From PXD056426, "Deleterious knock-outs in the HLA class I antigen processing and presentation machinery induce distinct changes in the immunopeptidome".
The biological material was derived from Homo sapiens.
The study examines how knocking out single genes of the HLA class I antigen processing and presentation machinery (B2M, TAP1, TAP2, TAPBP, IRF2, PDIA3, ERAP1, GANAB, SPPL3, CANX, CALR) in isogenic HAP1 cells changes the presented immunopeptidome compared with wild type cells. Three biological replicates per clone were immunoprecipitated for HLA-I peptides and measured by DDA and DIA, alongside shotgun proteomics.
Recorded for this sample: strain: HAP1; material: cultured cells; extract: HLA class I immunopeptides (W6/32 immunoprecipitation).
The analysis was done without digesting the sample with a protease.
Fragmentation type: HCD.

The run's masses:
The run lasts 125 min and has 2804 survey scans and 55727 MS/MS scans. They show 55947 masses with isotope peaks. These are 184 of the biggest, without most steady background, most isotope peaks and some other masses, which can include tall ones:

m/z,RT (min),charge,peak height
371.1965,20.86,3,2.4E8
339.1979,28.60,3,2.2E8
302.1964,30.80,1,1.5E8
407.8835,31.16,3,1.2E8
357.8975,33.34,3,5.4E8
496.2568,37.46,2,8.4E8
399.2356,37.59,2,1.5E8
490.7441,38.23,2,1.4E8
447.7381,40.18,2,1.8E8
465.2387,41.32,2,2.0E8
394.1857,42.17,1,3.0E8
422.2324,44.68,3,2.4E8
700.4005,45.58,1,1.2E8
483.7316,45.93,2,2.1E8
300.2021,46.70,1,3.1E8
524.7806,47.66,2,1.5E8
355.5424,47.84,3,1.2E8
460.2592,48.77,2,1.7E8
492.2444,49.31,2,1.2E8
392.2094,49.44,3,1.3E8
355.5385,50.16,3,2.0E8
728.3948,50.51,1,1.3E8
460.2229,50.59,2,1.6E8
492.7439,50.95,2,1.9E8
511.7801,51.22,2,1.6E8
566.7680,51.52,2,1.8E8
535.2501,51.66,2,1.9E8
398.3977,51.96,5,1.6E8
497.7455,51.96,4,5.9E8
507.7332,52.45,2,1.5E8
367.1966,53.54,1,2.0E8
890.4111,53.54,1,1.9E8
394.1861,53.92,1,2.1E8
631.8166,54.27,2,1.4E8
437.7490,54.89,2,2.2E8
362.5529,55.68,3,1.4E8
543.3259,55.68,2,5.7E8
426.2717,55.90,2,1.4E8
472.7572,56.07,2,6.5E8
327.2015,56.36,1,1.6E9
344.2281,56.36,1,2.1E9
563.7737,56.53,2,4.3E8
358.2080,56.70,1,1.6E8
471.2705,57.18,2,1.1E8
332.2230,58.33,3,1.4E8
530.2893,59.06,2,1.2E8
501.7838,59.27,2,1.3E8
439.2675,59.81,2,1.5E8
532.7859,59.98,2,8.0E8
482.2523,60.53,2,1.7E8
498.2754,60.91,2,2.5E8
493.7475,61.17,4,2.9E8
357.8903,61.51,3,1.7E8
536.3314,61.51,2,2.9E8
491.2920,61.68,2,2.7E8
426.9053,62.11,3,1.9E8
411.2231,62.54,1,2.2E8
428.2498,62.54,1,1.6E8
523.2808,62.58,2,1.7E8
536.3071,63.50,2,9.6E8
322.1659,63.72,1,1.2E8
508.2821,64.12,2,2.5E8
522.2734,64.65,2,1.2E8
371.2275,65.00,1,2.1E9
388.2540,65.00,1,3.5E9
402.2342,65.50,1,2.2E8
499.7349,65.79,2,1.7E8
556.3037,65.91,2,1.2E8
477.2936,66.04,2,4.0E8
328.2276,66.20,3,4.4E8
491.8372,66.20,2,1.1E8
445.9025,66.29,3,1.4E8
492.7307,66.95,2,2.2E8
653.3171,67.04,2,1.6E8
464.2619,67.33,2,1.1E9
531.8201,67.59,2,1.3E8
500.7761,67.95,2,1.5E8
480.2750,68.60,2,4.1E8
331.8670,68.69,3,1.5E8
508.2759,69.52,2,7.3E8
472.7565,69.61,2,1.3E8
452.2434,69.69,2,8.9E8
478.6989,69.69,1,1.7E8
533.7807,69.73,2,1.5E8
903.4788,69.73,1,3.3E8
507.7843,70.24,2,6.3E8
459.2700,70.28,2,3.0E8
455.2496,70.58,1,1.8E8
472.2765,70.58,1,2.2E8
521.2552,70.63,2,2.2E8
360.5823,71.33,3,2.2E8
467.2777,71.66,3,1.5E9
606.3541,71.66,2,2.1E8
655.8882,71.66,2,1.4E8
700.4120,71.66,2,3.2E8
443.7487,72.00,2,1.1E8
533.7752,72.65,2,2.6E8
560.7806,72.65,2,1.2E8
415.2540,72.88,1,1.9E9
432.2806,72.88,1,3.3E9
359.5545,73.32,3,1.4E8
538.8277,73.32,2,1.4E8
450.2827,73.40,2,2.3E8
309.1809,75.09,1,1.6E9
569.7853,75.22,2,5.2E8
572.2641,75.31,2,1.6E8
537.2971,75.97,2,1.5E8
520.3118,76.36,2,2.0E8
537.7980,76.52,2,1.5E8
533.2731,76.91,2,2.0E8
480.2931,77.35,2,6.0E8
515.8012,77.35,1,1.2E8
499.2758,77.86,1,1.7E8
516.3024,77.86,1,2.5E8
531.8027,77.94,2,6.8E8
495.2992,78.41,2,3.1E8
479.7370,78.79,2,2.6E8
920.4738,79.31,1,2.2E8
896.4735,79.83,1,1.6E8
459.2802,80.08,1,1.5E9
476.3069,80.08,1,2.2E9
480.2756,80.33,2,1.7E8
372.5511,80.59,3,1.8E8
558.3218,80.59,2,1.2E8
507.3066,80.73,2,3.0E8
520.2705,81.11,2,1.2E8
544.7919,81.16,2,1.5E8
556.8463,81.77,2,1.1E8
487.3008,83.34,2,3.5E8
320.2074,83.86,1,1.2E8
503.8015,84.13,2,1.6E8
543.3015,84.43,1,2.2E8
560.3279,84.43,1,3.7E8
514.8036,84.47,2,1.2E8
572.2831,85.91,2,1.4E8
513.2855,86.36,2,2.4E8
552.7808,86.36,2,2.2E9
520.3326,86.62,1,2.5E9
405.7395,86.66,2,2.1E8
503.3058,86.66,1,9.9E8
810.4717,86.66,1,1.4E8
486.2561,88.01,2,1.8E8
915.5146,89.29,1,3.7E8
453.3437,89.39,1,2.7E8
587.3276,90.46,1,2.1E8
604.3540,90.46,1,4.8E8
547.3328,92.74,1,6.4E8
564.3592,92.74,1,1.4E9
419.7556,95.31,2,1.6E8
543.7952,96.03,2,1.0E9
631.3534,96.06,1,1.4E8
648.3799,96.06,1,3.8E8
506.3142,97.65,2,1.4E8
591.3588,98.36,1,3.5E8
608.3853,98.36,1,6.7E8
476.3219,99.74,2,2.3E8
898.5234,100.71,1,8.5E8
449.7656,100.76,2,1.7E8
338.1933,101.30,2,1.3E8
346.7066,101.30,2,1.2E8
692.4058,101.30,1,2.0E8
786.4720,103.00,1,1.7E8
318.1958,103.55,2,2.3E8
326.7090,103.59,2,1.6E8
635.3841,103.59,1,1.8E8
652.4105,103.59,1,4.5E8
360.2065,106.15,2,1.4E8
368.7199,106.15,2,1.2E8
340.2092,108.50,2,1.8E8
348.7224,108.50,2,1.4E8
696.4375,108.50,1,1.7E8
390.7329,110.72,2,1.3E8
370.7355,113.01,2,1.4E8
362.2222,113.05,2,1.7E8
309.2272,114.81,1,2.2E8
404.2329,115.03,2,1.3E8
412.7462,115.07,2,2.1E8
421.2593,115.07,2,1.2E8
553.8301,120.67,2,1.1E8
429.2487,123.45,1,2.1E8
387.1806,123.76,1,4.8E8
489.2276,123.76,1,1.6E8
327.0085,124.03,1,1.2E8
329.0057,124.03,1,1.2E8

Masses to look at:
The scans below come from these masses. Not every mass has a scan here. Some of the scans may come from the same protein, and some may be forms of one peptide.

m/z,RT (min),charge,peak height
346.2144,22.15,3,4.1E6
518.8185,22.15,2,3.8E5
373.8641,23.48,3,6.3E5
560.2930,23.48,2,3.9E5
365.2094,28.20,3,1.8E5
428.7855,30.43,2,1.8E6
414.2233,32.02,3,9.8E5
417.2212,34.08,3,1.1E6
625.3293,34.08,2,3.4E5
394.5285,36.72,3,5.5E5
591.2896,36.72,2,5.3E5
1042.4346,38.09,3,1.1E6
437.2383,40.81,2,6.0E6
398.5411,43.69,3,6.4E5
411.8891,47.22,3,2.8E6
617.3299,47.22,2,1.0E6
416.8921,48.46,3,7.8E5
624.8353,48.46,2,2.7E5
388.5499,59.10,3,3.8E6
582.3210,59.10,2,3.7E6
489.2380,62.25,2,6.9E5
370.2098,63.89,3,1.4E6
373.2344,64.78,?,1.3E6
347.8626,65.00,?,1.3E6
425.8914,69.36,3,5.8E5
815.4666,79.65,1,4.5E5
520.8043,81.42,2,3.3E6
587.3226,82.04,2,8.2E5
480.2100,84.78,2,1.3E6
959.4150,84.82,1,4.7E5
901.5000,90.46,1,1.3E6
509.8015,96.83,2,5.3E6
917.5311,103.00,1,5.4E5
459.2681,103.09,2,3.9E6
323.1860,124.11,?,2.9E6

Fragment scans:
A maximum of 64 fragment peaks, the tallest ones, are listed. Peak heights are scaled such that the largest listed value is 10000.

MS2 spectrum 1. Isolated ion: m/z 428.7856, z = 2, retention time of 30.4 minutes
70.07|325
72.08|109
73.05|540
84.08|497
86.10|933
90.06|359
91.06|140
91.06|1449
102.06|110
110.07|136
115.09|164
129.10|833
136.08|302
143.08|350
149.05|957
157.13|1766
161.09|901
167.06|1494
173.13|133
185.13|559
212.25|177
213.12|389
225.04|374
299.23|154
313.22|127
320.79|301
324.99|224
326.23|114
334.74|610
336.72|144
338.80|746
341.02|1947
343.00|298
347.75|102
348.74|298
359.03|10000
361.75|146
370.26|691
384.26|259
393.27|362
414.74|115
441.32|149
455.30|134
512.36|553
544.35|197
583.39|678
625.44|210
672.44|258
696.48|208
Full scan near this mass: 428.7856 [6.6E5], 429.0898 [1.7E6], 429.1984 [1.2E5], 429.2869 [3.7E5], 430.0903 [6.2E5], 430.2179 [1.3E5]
Assignments:
157.13  a2
86.10  Imm-L/I
161.09  y2
185.13  b2
512.36  b5
84.08  Imm-K-NH3
393.27  y8^2
90.06  y1
143.08  y2-H2O
348.74  b7^2
384.26  b8^2
672.44  y7
625.44  b6
696.48  b7
544.35  y6
441.32  b4
336.72  y7^2
313.22  b3
Match: ALKKALAAA
Assignment confidence: 0.99
Protein: Histone H1.2 (H1-2, P16403) (or a close relative)

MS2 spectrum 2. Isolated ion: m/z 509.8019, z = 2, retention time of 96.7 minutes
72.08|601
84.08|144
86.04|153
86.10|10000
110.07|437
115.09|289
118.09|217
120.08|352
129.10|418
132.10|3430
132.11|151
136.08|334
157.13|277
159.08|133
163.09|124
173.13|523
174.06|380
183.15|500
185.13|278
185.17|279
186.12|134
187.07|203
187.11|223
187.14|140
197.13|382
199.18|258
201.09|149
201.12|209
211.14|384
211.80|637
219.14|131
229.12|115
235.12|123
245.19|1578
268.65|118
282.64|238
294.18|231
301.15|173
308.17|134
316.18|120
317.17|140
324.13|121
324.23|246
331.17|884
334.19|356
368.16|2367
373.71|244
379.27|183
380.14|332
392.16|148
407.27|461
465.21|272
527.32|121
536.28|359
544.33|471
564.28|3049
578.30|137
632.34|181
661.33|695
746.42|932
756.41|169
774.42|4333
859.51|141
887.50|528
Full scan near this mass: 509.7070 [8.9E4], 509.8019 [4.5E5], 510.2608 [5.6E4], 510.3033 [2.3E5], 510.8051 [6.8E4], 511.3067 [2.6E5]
Assignments:
86.10  Imm-L/I
774.42  b7
132.10  y1
564.28  b5
368.16  b3
245.19  y2
746.42  a7
331.17  b6^2
661.33  b6
72.08  Imm-V
887.50  b8
183.15  int PI-CO
407.27  int PVPI
110.07  Imm-H
211.14  int PI
197.13  int PV
536.28  a5
334.19  int HPV
465.21  b4
324.23  int PII
282.64  b5^2
294.18  int PVP
756.41  b7-H2O
859.51  a8
235.12  int HP
Match: TEHPVPIIL
Assignment confidence: 0.99
Protein: Serine/threonine-protein kinase LMTK2 (LMTK2, Q8IWU2)

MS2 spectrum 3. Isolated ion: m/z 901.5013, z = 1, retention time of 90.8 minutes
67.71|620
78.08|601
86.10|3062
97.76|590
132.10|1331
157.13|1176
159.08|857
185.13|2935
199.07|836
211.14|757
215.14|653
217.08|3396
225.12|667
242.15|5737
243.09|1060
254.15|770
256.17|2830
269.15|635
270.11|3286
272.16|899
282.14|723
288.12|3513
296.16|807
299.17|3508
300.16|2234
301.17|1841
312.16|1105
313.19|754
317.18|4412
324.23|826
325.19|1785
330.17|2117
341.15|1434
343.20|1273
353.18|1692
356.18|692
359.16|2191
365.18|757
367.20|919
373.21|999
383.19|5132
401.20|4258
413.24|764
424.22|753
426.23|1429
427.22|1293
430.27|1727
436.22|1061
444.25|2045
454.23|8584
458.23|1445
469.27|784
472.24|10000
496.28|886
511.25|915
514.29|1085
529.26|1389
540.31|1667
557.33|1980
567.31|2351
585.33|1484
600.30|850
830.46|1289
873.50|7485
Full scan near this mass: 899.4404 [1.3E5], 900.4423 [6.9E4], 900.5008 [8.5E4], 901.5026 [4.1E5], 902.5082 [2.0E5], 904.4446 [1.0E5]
Assignments:
472.24  b5
454.23  b5-H2O
383.19  b4-H2O
317.18  y3
401.20  b4
299.17  y3-H2O
217.08  b2
86.10  Imm-L/I
256.17  int LAA
567.31  b6-H2O
330.17  b3
444.25  a5
557.33  a6
430.27  y4
585.33  b6
132.10  y1
373.21  a4
413.24  y4-NH3
313.19  int AIQ
Match: DTLAAIQGL
Assignment confidence: 0.85

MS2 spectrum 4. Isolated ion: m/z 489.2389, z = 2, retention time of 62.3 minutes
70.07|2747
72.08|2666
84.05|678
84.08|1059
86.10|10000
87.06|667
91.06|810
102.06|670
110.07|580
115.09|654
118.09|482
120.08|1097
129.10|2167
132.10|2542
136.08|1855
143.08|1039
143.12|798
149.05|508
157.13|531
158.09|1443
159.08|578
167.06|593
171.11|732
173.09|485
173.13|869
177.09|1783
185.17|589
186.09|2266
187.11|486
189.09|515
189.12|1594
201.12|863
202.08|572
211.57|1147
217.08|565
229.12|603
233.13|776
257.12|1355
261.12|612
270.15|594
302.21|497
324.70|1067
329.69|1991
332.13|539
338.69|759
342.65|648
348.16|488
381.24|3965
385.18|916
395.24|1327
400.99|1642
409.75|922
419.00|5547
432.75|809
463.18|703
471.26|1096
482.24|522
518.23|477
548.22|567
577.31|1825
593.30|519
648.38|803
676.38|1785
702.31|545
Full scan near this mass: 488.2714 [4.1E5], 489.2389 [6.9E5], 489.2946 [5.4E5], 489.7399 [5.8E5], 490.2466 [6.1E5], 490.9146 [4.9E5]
Assignments:
86.10  Imm-L/I
70.07  Imm-P
132.10  y1
186.09  b2
136.08  Imm-Y
158.09  a2
257.12  b3
385.18  b4
84.05  Imm-Q-NH3
87.06  a1
229.12  y2-NH3
482.24  b5
593.30  y5
348.16  int PYS
Match: NAAQPYSNL
Assignment confidence: 0.95
Protein: Serine/threonine-protein kinase LMTK2 (LMTK2, Q8IWU2)

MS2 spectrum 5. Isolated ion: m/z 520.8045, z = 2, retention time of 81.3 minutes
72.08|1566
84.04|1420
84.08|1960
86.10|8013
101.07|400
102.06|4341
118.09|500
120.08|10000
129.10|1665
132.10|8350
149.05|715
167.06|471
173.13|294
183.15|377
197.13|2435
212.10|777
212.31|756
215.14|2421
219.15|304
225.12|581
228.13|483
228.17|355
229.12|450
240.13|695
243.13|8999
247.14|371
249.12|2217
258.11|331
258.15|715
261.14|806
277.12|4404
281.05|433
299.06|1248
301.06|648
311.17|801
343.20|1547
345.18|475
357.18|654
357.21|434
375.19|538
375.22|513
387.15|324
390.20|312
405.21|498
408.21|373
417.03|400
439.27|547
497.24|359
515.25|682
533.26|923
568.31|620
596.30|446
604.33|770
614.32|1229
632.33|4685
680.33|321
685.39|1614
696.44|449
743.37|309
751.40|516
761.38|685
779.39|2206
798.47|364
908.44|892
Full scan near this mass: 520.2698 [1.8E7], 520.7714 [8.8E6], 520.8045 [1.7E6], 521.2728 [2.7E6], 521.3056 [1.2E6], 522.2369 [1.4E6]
Assignments:
243.13  b2
86.10  Imm-L/I
102.06  a1
215.14  a2
84.08  Imm-K-NH3
685.39  y6
72.08  Imm-V
343.20  y6^2
84.04  Imm-E-H2O
311.17  int PNV
568.31  int PNVKE
225.12  b2-H2O
439.27  int PNVK
375.22  y3
118.09  y1
229.12  y2-H2O
357.21  y3-H2O
798.47  y7
Match: ELLPNVKEV
Assignment confidence: 0.95
Protein: Centromere-associated protein E (CENPE, Q02224)

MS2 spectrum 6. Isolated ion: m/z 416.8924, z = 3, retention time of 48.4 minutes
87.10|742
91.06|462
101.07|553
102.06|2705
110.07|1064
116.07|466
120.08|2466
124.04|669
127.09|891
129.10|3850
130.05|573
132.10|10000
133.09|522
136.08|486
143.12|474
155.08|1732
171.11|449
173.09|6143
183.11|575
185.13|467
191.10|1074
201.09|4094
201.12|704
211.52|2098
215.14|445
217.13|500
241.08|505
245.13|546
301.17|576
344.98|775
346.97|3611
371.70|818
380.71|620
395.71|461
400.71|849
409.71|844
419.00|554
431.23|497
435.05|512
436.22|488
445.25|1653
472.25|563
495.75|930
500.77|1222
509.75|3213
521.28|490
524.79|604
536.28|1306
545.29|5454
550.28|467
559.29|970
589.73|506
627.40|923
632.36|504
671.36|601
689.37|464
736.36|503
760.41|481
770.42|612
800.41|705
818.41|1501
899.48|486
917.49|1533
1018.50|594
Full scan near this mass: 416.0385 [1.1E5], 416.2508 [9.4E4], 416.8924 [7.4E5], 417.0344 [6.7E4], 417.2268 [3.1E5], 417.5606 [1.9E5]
Assignments:
132.10  y1
173.09  a2
201.09  b2
509.75  b8^2
102.06  Imm-E
120.08  Imm-F
559.29  b9^2
371.70  b6-H2O^2
380.71  b6^2
524.79  y8^2
1018.50  b8
101.07  Imm-Q
632.36  b5
436.22  b7-H2O^2
760.41  b6
550.28  b9-H2O^2
Match: AEFRKQEEVL
Assignment confidence: 0.99
Protein: Endoribonuclease Dicer (DICER1, Q9UPY3)

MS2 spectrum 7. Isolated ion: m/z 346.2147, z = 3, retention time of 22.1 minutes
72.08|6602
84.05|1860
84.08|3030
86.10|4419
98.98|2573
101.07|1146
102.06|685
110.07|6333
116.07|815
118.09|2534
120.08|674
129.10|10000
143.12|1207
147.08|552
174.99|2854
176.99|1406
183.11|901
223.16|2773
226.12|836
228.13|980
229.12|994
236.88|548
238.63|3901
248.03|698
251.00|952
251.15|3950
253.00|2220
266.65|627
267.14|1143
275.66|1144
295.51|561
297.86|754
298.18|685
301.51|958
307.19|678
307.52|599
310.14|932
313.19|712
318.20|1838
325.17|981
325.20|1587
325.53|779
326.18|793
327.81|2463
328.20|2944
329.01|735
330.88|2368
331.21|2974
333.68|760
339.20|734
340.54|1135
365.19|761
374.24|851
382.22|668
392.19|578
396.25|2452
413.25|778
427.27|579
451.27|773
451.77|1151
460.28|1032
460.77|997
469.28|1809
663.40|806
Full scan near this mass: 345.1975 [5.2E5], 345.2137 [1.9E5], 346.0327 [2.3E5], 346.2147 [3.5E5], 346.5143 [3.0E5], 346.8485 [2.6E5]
Assignments:
72.08  Imm-V
110.07  Imm-H
86.10  Imm-L/I
251.15  b2
238.63  b4-NH3^2
84.08  Imm-K-NH3
223.16  a2
118.09  y1
396.25  b7^2
84.05  Imm-Q-NH3
451.77  b8-NH3^2
101.07  Imm-Q
275.66  b5^2
267.14  b5-NH3^2
340.54  precursor-NH3^3
460.28  b8^2
229.12  y2-NH3
228.13  y2-H2O
374.24  y3
663.40  b6
413.25  int LNKG
451.27  b8-H2O^2
365.19  b3
266.65  b5-H2O^2
427.27  int GIKQ
Match: HLNKGIKQV
Assignment confidence: 0.99
Protein: Glutamine synthetase (GLUL, P15104)

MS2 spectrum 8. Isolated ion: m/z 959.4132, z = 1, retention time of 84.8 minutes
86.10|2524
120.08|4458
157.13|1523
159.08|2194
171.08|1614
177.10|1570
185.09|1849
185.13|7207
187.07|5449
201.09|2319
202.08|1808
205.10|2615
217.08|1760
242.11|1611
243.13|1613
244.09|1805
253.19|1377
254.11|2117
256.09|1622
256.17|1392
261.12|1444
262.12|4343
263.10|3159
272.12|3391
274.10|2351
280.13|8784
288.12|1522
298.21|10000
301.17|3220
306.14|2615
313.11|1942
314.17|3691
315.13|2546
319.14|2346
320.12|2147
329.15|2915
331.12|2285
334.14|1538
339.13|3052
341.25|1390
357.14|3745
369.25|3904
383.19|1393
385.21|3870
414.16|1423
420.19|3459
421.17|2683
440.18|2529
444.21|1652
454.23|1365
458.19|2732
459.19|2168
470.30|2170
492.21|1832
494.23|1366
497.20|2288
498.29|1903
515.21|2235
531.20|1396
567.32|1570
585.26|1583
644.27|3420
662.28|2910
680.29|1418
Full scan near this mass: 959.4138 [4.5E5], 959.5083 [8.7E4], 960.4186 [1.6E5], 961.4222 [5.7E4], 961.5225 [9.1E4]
Assignments:
280.13  y2
187.07  b2
120.08  Imm-F
262.12  y2-H2O
357.14  b4-H2O
420.19  int TGFN
662.28  b7-H2O
458.19  b5-H2O
306.14  int TGF
274.10  b3
319.14  int GFN
515.21  b6-H2O
159.08  a2
585.26  y5
680.29  b7
Match: GESTTGFNF
Assignment confidence: 0.98
Protein: E3 SUMO-protein ligase RanBP2 (RANBP2, P49792)

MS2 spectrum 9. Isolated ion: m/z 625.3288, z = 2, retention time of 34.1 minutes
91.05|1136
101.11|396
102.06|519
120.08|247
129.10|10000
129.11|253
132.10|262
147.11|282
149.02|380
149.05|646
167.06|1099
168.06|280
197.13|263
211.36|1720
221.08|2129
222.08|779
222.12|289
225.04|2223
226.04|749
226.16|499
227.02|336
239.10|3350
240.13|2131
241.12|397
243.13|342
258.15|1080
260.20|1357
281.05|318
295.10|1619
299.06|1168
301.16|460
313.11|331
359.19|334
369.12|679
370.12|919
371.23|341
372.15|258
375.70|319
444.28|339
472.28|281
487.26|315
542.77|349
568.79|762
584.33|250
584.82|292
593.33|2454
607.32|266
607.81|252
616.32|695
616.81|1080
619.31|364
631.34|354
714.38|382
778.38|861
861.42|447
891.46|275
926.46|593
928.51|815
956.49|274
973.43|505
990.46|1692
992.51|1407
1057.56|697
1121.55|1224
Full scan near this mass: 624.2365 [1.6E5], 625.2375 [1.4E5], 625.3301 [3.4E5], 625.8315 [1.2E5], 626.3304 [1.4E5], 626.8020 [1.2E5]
Assignments:
593.33  precursor-CH4SO^2
240.13  b2-H2O
990.46  b8
992.51  y8
260.20  y2
1121.55  y9
616.81  precursor-NH3^2
258.15  b2
778.38  y6
928.51  y8-CH4SO
1057.56  y9-CH4SO
616.32  precursor-H2O^2
926.46  b8-CH4SO
102.06  Imm-E
973.43  b8-NH3
861.42  b7
241.12  b2-NH3
101.11  a1
714.38  y6-CH4SO
619.31  b5
631.34  y5
371.23  y3-H2O
444.28  a4
359.19  b3
472.28  b4
891.46  y7
132.10  y1
372.15  int NQE
Match: KETIM(+15.99)NQEKL
Assignment confidence: 0.99
Protein: Transcription factor BTF3 (BTF3, P20290)

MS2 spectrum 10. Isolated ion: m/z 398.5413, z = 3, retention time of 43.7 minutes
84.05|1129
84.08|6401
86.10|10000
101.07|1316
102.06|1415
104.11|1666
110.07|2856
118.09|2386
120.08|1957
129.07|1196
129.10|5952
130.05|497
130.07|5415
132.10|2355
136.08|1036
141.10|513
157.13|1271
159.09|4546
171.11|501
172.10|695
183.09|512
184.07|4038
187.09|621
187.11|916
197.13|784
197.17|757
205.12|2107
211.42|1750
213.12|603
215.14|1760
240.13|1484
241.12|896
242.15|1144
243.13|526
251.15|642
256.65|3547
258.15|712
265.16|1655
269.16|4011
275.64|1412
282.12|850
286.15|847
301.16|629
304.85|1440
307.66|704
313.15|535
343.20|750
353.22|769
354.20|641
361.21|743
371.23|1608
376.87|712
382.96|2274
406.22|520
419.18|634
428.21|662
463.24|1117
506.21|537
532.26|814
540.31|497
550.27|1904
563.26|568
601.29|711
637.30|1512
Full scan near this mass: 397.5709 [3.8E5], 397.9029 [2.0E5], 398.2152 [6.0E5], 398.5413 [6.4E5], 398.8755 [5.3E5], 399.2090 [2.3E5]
Assignments:
86.10  Imm-L/I
84.08  Imm-K-NH3
159.09  Imm-W
269.16  y2
110.07  Imm-H
132.10  y1
550.27  y5
371.23  b3
637.30  y6
240.13  b2-H2O
102.06  Imm-E
275.64  y5^2
84.05  Imm-E-H2O
463.24  y4
241.12  b2-NH3
282.12  int SGH
532.26  y5-H2O
353.22  b3-H2O
258.15  b2
251.15  y2-H2O
354.20  b3-NH3
419.18  int SGHH
406.22  y3
Match: KELWSSGHHL
Assignment confidence: 0.99
Protein: WD repeat-containing protein 55 (WDR55, Q9H6Y2)

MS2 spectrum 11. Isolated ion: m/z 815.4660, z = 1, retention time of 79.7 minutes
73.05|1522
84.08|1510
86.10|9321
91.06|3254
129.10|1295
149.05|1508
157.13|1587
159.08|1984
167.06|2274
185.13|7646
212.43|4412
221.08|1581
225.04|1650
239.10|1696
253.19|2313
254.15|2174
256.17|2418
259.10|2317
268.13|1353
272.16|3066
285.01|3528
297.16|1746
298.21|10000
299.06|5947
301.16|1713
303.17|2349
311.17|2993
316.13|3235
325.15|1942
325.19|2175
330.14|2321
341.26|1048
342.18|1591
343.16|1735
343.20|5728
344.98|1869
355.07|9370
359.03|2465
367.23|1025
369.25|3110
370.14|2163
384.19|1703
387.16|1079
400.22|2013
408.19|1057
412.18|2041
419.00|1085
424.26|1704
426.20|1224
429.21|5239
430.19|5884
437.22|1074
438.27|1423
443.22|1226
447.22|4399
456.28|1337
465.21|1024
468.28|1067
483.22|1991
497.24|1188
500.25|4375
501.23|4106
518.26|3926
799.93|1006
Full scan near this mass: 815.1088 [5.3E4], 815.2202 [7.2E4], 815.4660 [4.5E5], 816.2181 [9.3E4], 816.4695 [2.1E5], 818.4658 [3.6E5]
Assignments:
298.21  b3
86.10  Imm-L/I
185.13  b2
430.19  y5-NH3
343.20  int AIAS
429.21  y5-H2O
447.22  y5
500.25  y6-H2O
501.23  y6-NH3
518.26  y6
316.13  int SGNG
369.25  b4
272.16  int IAS
256.17  int AIA
303.17  y3
330.14  int ASGN
259.10  int SGN
254.15  int IAS-H2O
343.16  y4-NH3
342.18  y4-H2O
157.13  a2
438.27  b5-H2O
456.28  b5
341.26  a4
Match: LAIASGNGL
Assignment confidence: 0.98
Protein: Delta-1-pyrroline-5-carboxylate synthase (ALDH18A1, P54886)

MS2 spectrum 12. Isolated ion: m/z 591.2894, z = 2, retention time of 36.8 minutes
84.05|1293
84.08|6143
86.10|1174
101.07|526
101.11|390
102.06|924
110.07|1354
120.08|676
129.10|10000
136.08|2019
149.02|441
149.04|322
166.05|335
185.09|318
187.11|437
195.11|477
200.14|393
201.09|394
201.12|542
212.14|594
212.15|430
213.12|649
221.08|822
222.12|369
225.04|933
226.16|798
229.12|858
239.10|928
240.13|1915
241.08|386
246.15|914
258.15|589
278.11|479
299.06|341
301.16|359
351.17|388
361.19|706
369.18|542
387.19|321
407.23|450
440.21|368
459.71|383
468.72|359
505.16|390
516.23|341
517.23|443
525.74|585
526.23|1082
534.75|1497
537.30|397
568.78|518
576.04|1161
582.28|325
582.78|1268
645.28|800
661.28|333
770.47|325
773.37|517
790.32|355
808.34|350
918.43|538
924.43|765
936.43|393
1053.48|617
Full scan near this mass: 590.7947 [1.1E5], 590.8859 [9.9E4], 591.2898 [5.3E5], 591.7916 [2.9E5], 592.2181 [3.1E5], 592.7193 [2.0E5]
Assignments:
84.08  Imm-K-NH3
136.08  Imm-Y
240.13  b2-H2O
84.05  Imm-E-H2O
582.78  precursor-NH3^2
86.10  Imm-L/I
102.06  Imm-E
246.15  y2
229.12  y2-NH3
645.28  b5
924.43  y7
1053.48  y8
258.15  b2
525.74  b8^2
369.18  b3-H2O
918.43  b7-H2O
773.37  b6
517.23  b8-NH3^2
537.30  y4
936.43  b7
101.11  a1
459.71  b7-H2O^2
468.72  b7^2
516.23  b4
582.28  precursor-H2O^2
387.19  b3
Match: KEEEEKYNL
Assignment confidence: 0.99
Protein: Centrosome and spindle pole-associated protein 1 (CSPP1, Q1MSJ5)

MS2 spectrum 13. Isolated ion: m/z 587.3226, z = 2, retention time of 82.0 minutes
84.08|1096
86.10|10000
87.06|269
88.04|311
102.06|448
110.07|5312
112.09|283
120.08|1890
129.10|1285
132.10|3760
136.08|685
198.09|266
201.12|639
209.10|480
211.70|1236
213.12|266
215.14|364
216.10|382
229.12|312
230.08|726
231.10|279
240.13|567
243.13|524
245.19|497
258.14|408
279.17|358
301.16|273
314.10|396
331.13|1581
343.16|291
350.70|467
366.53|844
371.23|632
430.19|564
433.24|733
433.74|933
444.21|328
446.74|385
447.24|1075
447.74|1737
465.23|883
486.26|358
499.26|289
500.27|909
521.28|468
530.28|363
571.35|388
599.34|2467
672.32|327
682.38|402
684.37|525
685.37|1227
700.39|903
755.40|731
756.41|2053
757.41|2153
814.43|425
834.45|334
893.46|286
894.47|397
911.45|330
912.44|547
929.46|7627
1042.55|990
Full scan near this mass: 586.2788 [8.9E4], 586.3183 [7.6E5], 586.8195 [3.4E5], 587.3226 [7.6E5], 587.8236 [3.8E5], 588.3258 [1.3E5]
Assignments:
86.10  Imm-L/I
929.46  b8
132.10  y1
599.34  b5
331.13  int TND
84.08  Imm-K-NH3
1042.55  b9
500.27  b4
700.39  b6
465.23  b8^2
230.08  int ND
201.12  int VT
371.23  b3
240.13  b2-H2O
430.19  int VTND
912.44  b8-NH3
243.13  int EL
245.19  y2
350.70  b6^2
102.06  Imm-E
814.43  b7
258.14  b2
682.38  b6-H2O
571.35  a5
216.10  int TN
215.14  int EL-CO
911.45  b8-H2O
444.21  int EVTN
229.12  int EV
88.04  Imm-D
343.16  int NDI
87.06  Imm-N
198.09  int TN-H2O
Match: KELEVTNDII
Assignment confidence: 0.99
Protein: Centromere-associated protein E (CENPE, Q02224)

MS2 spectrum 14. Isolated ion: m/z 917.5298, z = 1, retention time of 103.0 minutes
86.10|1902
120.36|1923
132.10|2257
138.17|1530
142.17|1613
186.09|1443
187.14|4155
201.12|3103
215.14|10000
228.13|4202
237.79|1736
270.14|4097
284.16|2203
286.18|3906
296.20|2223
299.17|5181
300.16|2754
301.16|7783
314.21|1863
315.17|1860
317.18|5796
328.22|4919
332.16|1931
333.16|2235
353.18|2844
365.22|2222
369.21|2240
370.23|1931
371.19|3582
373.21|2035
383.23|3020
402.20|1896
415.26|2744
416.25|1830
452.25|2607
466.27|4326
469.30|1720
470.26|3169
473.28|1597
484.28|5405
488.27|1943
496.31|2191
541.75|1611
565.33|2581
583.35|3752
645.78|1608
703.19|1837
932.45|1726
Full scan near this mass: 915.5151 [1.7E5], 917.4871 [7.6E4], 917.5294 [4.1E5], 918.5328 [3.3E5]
Assignments:
215.14  b2
317.18  y3
484.28  b5-H2O
299.17  y3-H2O
328.22  b3
187.14  a2
583.35  b6-H2O
415.26  b4
132.10  y1
296.20  int LLS-H2O
86.10  Imm-L/I
402.20  int SSVQ
314.21  int LLS
315.17  int SVQ
416.25  y4
Match: TLLSSVQGL
Assignment confidence: 0.99
Protein: Trafficking protein particle complex subunit 13 (TRAPPC13, A5PLN9)

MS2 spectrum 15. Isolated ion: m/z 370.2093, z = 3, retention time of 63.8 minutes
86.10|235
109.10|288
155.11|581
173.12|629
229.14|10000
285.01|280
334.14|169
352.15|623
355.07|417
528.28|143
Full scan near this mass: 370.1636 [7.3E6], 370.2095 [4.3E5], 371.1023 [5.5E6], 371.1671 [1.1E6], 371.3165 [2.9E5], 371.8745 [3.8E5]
Assignments:
86.10  Imm-L/I
528.28  b4
Match: REIEIQAHL
Assignment confidence: 0.60
Protein: Aurora kinase B (AURKB, Q96GD4) (or a close relative), if the peptide is right

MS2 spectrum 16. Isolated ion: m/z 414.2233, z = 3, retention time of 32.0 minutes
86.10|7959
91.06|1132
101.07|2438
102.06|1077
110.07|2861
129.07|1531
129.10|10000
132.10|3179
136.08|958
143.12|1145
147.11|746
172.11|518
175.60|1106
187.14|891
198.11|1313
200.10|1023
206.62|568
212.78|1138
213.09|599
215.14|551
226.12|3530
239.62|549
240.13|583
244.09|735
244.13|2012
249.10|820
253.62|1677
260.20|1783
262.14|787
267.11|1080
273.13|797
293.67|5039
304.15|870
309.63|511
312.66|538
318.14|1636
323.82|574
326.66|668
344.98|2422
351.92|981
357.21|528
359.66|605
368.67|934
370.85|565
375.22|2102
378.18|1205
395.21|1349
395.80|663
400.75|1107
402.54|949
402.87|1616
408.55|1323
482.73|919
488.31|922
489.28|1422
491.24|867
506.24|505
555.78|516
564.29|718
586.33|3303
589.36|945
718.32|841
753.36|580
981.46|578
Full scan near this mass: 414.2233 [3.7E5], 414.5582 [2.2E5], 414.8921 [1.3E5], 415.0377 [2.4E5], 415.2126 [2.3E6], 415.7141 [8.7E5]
Assignments:
86.10  Imm-L/I
132.10  y1
110.07  Imm-H
101.07  Imm-Q
375.22  y3
260.20  y2
253.62  b4-NH3^2
318.14  b5-NH3^2
395.21  b3
408.55  precursor-NH3^3
198.11  b3^2
378.18  b3-NH3
102.06  Imm-E
589.36  y5
368.67  b6-NH3^2
488.31  y4
482.73  b8-NH3^2
491.24  b8^2
262.14  b4^2
326.66  b5^2
240.13  b2-H2O
753.36  b6
981.46  b8
357.21  y3-H2O
506.24  b4-NH3
Match: KEHQETIDKL
Assignment confidence: 0.99
Protein: Centromere-associated protein E (CENPE, Q02224)

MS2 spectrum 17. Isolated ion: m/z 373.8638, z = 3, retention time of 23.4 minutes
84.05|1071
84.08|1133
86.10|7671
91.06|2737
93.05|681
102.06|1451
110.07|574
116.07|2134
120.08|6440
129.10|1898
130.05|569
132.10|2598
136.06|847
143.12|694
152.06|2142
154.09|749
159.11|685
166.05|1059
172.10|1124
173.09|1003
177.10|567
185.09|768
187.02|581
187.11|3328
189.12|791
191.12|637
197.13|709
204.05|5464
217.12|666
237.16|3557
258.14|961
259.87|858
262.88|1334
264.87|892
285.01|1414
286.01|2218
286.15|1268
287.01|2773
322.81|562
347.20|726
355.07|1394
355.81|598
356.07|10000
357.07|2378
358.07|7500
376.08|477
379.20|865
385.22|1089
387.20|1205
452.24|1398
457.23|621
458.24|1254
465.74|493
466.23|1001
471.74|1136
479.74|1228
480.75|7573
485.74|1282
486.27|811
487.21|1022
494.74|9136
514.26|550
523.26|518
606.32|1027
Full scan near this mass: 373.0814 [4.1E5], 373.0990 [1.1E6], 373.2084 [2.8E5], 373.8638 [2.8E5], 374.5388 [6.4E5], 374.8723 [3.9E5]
Assignments:
494.74  b9^2
86.10  Imm-L/I
132.10  y1
102.06  Imm-E
485.74  b9-H2O^2
286.15  b2
385.22  b3
84.05  Imm-E-H2O
606.32  y6
466.23  b8^2
258.14  y3-H2O
379.20  b6^2
189.12  y2
457.23  b8-H2O^2
514.26  b4
Match: REVESRSSGL
Assignment confidence: 0.99
Protein: ADP-ribosylation factor GTPase-activating protein 2 (ARFGAP2, Q8N6H7)

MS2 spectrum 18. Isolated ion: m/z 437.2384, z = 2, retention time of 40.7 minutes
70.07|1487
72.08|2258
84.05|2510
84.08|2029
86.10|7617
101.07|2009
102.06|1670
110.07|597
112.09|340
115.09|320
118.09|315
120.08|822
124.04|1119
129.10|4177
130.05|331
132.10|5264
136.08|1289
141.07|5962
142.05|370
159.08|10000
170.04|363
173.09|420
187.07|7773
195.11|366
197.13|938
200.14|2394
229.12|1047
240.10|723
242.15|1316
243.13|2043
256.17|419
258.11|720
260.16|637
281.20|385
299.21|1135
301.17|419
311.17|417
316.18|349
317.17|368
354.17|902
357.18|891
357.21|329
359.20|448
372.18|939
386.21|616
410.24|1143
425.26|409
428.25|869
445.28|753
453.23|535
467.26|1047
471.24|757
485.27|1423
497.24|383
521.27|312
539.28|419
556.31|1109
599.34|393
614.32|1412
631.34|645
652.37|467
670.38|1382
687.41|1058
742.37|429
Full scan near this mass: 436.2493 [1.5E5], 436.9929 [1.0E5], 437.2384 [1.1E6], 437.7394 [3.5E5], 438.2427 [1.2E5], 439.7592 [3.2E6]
Assignments:
159.08  a2
187.07  b2
86.10  Imm-L/I
132.10  y1
84.05  Imm-E-H2O
200.14  int AK
72.08  Imm-V
243.13  y2-NH3
84.08  Imm-K-NH3
101.07  Imm-Q
102.06  Imm-E
485.27  b5
614.32  b6
670.38  y6-NH3
242.15  y2-H2O
299.21  int AKV
687.41  y6
229.12  int VE
467.26  b5-H2O
372.18  y3-NH3
357.18  int VEQ
428.25  int EAKV
471.24  y4-NH3
240.10  b3-H2O
258.11  b3
260.16  y2
386.21  b4
742.37  b7
599.34  y5-NH3
357.21  int KVE
Match: GEAKVEQL
Assignment confidence: 0.99
Protein: E3 SUMO-protein ligase RanBP2 (RANBP2, P49792)

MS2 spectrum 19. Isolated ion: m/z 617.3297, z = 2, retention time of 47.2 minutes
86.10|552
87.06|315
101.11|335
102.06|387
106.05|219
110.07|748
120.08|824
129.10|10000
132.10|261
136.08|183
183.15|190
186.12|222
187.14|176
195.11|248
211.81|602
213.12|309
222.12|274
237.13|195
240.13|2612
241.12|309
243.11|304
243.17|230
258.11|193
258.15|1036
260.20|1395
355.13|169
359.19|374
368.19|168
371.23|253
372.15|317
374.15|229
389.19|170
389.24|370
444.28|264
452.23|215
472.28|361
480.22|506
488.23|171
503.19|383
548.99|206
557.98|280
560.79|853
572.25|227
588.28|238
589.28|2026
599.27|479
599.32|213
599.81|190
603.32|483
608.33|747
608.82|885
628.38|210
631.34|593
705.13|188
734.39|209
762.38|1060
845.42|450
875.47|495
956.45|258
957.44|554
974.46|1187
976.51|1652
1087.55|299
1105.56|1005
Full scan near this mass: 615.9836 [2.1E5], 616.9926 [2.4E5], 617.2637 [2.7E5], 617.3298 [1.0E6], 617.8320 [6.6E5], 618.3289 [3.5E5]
Against scan 9, the neutral mass is about 16.00 Da lighter. The peaks in common include scan 9's b2, b3, b4, y1, y2 and y5. Moved by the same mass: that scan's b5 to 603.32, b7 to 845.42, b8 to 974.46, y6 to 762.38, y7 to 875.47.
Assignments:
240.13  b2-H2O
976.51  y8
260.20  y2
974.46  b8
762.38  y6
258.15  b2
1105.56  y9
608.82  precursor-NH3^2
608.33  precursor-H2O^2
631.34  y5
957.44  b8-NH3
86.10  Imm-L/I
875.47  y7
603.32  b5
845.42  b7
102.06  Imm-E
503.19  int MNQE
359.19  b3
389.24  y3
472.28  b4
101.11  a1
372.15  int NQE
87.06  Imm-N
241.12  b2-NH3
243.11  int NQ
1087.55  y9-H2O
444.28  a4
132.10  y1
956.45  b8-H2O
371.23  y3-H2O
243.17  y2-NH3
374.15  int MNQ
258.11  int QE
Match: KETIMNQEKL
Assignment confidence: 0.99
Protein: Transcription factor BTF3 (BTF3, P20290)

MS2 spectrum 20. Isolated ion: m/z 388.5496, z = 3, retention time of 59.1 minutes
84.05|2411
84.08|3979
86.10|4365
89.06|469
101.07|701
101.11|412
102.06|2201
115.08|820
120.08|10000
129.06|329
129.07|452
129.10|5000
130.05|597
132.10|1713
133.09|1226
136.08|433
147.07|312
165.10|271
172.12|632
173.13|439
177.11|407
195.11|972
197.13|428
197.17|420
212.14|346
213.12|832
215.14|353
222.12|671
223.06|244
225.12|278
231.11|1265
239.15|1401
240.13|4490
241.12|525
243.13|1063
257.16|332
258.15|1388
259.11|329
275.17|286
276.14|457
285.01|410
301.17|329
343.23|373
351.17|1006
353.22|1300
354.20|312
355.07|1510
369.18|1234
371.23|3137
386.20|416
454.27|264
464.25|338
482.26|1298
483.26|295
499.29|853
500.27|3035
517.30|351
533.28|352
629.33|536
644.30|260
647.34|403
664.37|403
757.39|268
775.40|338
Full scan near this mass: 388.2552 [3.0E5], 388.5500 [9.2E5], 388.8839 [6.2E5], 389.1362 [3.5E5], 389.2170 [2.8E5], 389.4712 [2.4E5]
Assignments:
120.08  Imm-F
240.13  b2-H2O
86.10  Imm-L/I
84.08  Imm-K-NH3
371.23  b3
500.27  b4
84.05  Imm-E-H2O
102.06  Imm-E
132.10  y1
258.15  b2
353.22  b3-H2O
482.26  b4-H2O
243.13  y2-H2O
499.29  y4-H2O
101.07  Imm-Q
629.33  b5-H2O
241.12  b2-NH3
276.14  int FQ
386.20  int QKE
101.11  a1
177.11  b3-H2O^2
664.37  y5
647.34  b5
343.23  a3
533.28  int EFQK
517.30  y4
775.40  b6
257.16  int QK
354.20  b3-NH3
757.39  b6-H2O
Match: KEIEFQKEL
Assignment confidence: 0.99
Protein: Centromere-associated protein E (CENPE, Q02224)

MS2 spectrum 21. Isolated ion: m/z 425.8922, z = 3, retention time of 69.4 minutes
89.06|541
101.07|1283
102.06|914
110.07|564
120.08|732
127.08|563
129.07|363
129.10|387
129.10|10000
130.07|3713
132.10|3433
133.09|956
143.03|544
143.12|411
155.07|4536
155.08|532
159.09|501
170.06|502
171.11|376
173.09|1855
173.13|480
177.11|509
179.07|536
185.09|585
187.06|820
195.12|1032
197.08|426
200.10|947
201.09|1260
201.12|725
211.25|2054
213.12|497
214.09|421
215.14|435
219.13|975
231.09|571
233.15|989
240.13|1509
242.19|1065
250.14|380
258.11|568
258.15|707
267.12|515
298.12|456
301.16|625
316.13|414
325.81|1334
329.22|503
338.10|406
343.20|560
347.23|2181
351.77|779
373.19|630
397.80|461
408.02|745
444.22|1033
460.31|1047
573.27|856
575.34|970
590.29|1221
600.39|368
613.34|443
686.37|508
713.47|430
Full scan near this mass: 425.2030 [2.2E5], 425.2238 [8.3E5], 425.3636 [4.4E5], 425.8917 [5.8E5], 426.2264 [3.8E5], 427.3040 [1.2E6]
Assignments:
132.10  y1
347.23  y3
240.13  b2-H2O
101.07  Imm-Q
460.31  y4
444.22  b3
219.13  y2
575.34  y5
102.06  Imm-E
573.27  b4
201.12  y2-H2O
258.15  b2
343.20  y6-H2O^2
686.37  y6-NH3
329.22  y3-H2O
159.09  Imm-W
Match: KEWEQDLKSL
Assignment confidence: 0.99
Protein: Centromere-associated protein E (CENPE, Q02224)

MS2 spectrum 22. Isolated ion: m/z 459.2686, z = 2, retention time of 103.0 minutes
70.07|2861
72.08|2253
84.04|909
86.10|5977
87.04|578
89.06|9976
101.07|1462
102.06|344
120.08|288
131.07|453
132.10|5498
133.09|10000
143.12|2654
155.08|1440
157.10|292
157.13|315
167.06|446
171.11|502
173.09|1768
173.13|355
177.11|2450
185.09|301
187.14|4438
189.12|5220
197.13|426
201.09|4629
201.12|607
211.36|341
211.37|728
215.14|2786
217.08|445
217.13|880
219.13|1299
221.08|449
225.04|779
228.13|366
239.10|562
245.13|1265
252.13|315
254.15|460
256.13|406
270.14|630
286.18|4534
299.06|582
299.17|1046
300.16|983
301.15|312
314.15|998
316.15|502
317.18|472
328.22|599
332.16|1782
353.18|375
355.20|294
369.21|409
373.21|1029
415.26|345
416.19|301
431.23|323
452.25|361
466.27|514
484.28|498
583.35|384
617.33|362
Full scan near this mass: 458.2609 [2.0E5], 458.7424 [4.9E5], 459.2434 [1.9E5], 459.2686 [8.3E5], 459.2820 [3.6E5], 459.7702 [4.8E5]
Same neutral mass as scan 14, in a different charge state and at about the same time. Recurring here: scan 14's b2, b3, b4, y1 and y3.
Assignments:
86.10  Imm-L/I
132.10  y1
189.12  y2
187.14  a2
215.14  b2
72.08  Imm-V
101.07  Imm-Q
299.17  y3-H2O
300.16  y3-NH3
84.04  Imm-Q-NH3
328.22  b3
171.11  y2-H2O
484.28  b5-H2O
317.18  y3
197.13  b2-H2O
583.35  b6-H2O
415.26  b4
Match: TLLSSVQGL
Assignment confidence: 0.99
Protein: Trafficking protein particle complex subunit 13 (TRAPPC13, A5PLN9)

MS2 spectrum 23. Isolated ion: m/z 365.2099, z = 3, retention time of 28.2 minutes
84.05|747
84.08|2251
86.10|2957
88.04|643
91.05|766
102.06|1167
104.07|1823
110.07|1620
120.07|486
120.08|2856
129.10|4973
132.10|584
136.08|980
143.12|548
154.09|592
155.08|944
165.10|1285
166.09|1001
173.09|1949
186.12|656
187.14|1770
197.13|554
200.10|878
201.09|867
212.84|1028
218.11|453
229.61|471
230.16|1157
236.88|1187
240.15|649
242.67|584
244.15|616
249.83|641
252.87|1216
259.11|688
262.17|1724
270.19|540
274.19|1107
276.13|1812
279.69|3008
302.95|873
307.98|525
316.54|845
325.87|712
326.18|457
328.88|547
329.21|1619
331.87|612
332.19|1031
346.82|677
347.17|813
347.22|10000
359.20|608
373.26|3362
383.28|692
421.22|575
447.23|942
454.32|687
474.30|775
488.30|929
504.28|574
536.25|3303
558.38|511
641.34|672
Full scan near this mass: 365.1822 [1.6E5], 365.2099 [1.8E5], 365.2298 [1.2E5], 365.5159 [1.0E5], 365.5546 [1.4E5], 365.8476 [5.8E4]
Assignments:
373.26  y3
536.25  b4
279.69  y5^2
84.08  Imm-K-NH3
274.19  y2
136.08  Imm-Y
240.15  b2-H2O
88.04  Imm-D
359.20  precursor-H2O^3
242.67  y4-NH3^2
421.22  b3
558.38  y5
Match: RTYDGKVRV
Assignment confidence: 0.99
Protein: Endoribonuclease Dicer (DICER1, Q9UPY3)

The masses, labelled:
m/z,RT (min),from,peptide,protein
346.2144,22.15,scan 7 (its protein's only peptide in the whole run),HLNKGIKQV,GLUL (rests on one peptide)
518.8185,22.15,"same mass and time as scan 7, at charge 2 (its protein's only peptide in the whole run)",HLNKGIKQV,GLUL (rests on one peptide)
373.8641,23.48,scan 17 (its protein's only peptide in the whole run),REVESRSSGL,ARFGAP2 (rests on one peptide)
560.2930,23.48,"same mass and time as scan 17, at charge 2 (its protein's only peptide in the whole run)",REVESRSSGL,ARFGAP2 (rests on one peptide)
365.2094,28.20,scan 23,RTYDGKVRV,DICER1
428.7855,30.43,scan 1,ALKKALAAA,H1-2 (or a close relative)
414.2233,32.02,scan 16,KEHQETIDKL,CENPE
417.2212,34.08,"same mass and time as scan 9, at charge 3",KETIM(+15.99)NQEKL,BTF3
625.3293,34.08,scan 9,KETIM(+15.99)NQEKL,BTF3
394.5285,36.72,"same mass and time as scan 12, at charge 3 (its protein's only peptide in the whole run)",KEEEEKYNL,CSPP1 (rests on one peptide)
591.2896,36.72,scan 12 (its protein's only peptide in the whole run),KEEEEKYNL,CSPP1 (rests on one peptide)
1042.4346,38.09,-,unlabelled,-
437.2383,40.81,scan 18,GEAKVEQL,RANBP2
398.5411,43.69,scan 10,KELWSSGHHL,WDR55
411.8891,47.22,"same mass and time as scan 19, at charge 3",KETIMNQEKL,BTF3
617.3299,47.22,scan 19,KETIMNQEKL,BTF3
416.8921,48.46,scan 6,AEFRKQEEVL,DICER1
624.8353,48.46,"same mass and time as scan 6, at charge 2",AEFRKQEEVL,DICER1
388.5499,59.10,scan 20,KEIEFQKEL,CENPE
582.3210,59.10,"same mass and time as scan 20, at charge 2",KEIEFQKEL,CENPE
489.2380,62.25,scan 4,NAAQPYSNL,LMTK2
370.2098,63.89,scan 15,REIEIQAHL (uncertain),"AURKB (or a close relative), if the peptide is right"
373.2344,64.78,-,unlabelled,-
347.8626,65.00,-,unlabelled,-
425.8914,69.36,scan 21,KEWEQDLKSL,CENPE
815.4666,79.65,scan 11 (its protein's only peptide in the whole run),LAIASGNGL,ALDH18A1 (rests on one peptide)
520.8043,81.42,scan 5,ELLPNVKEV,CENPE
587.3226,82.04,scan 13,KELEVTNDII,CENPE
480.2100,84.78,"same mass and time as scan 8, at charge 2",GESTTGFNF,RANBP2
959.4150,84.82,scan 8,GESTTGFNF,RANBP2
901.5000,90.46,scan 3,DTLAAIQGL,-
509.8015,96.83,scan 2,TEHPVPIIL,LMTK2
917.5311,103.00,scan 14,TLLSSVQGL,TRAPPC13
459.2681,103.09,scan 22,TLLSSVQGL,TRAPPC13
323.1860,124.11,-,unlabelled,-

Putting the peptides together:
- Scans 2 and 4: 2 peptides of Serine/threonine-protein kinase LMTK2 (LMTK2, Q8IWU2). These scans cover residues 345-353 and 1314-1322 of its 1503 residues.
- Scans 5, 13, 16, 20 and 21: 5 peptides of Centromere-associated protein E (CENPE, Q02224). These scans cover residues 1290-1298, 1731-1740, 2126-2134, 2326-2335 and 2409-2418 of its 2701 residues.
- Scans 6 and 23: 2 peptides of Endoribonuclease Dicer (DICER1, Q9UPY3). These scans cover residues 496-505 and 1872-1880 of its 1922 residues.
- Scans 8 and 18: 2 peptides of E3 SUMO-protein ligase RanBP2 (RANBP2, P49792). These scans cover residues 2261-2269 and 3013-3020 of its 3224 residues.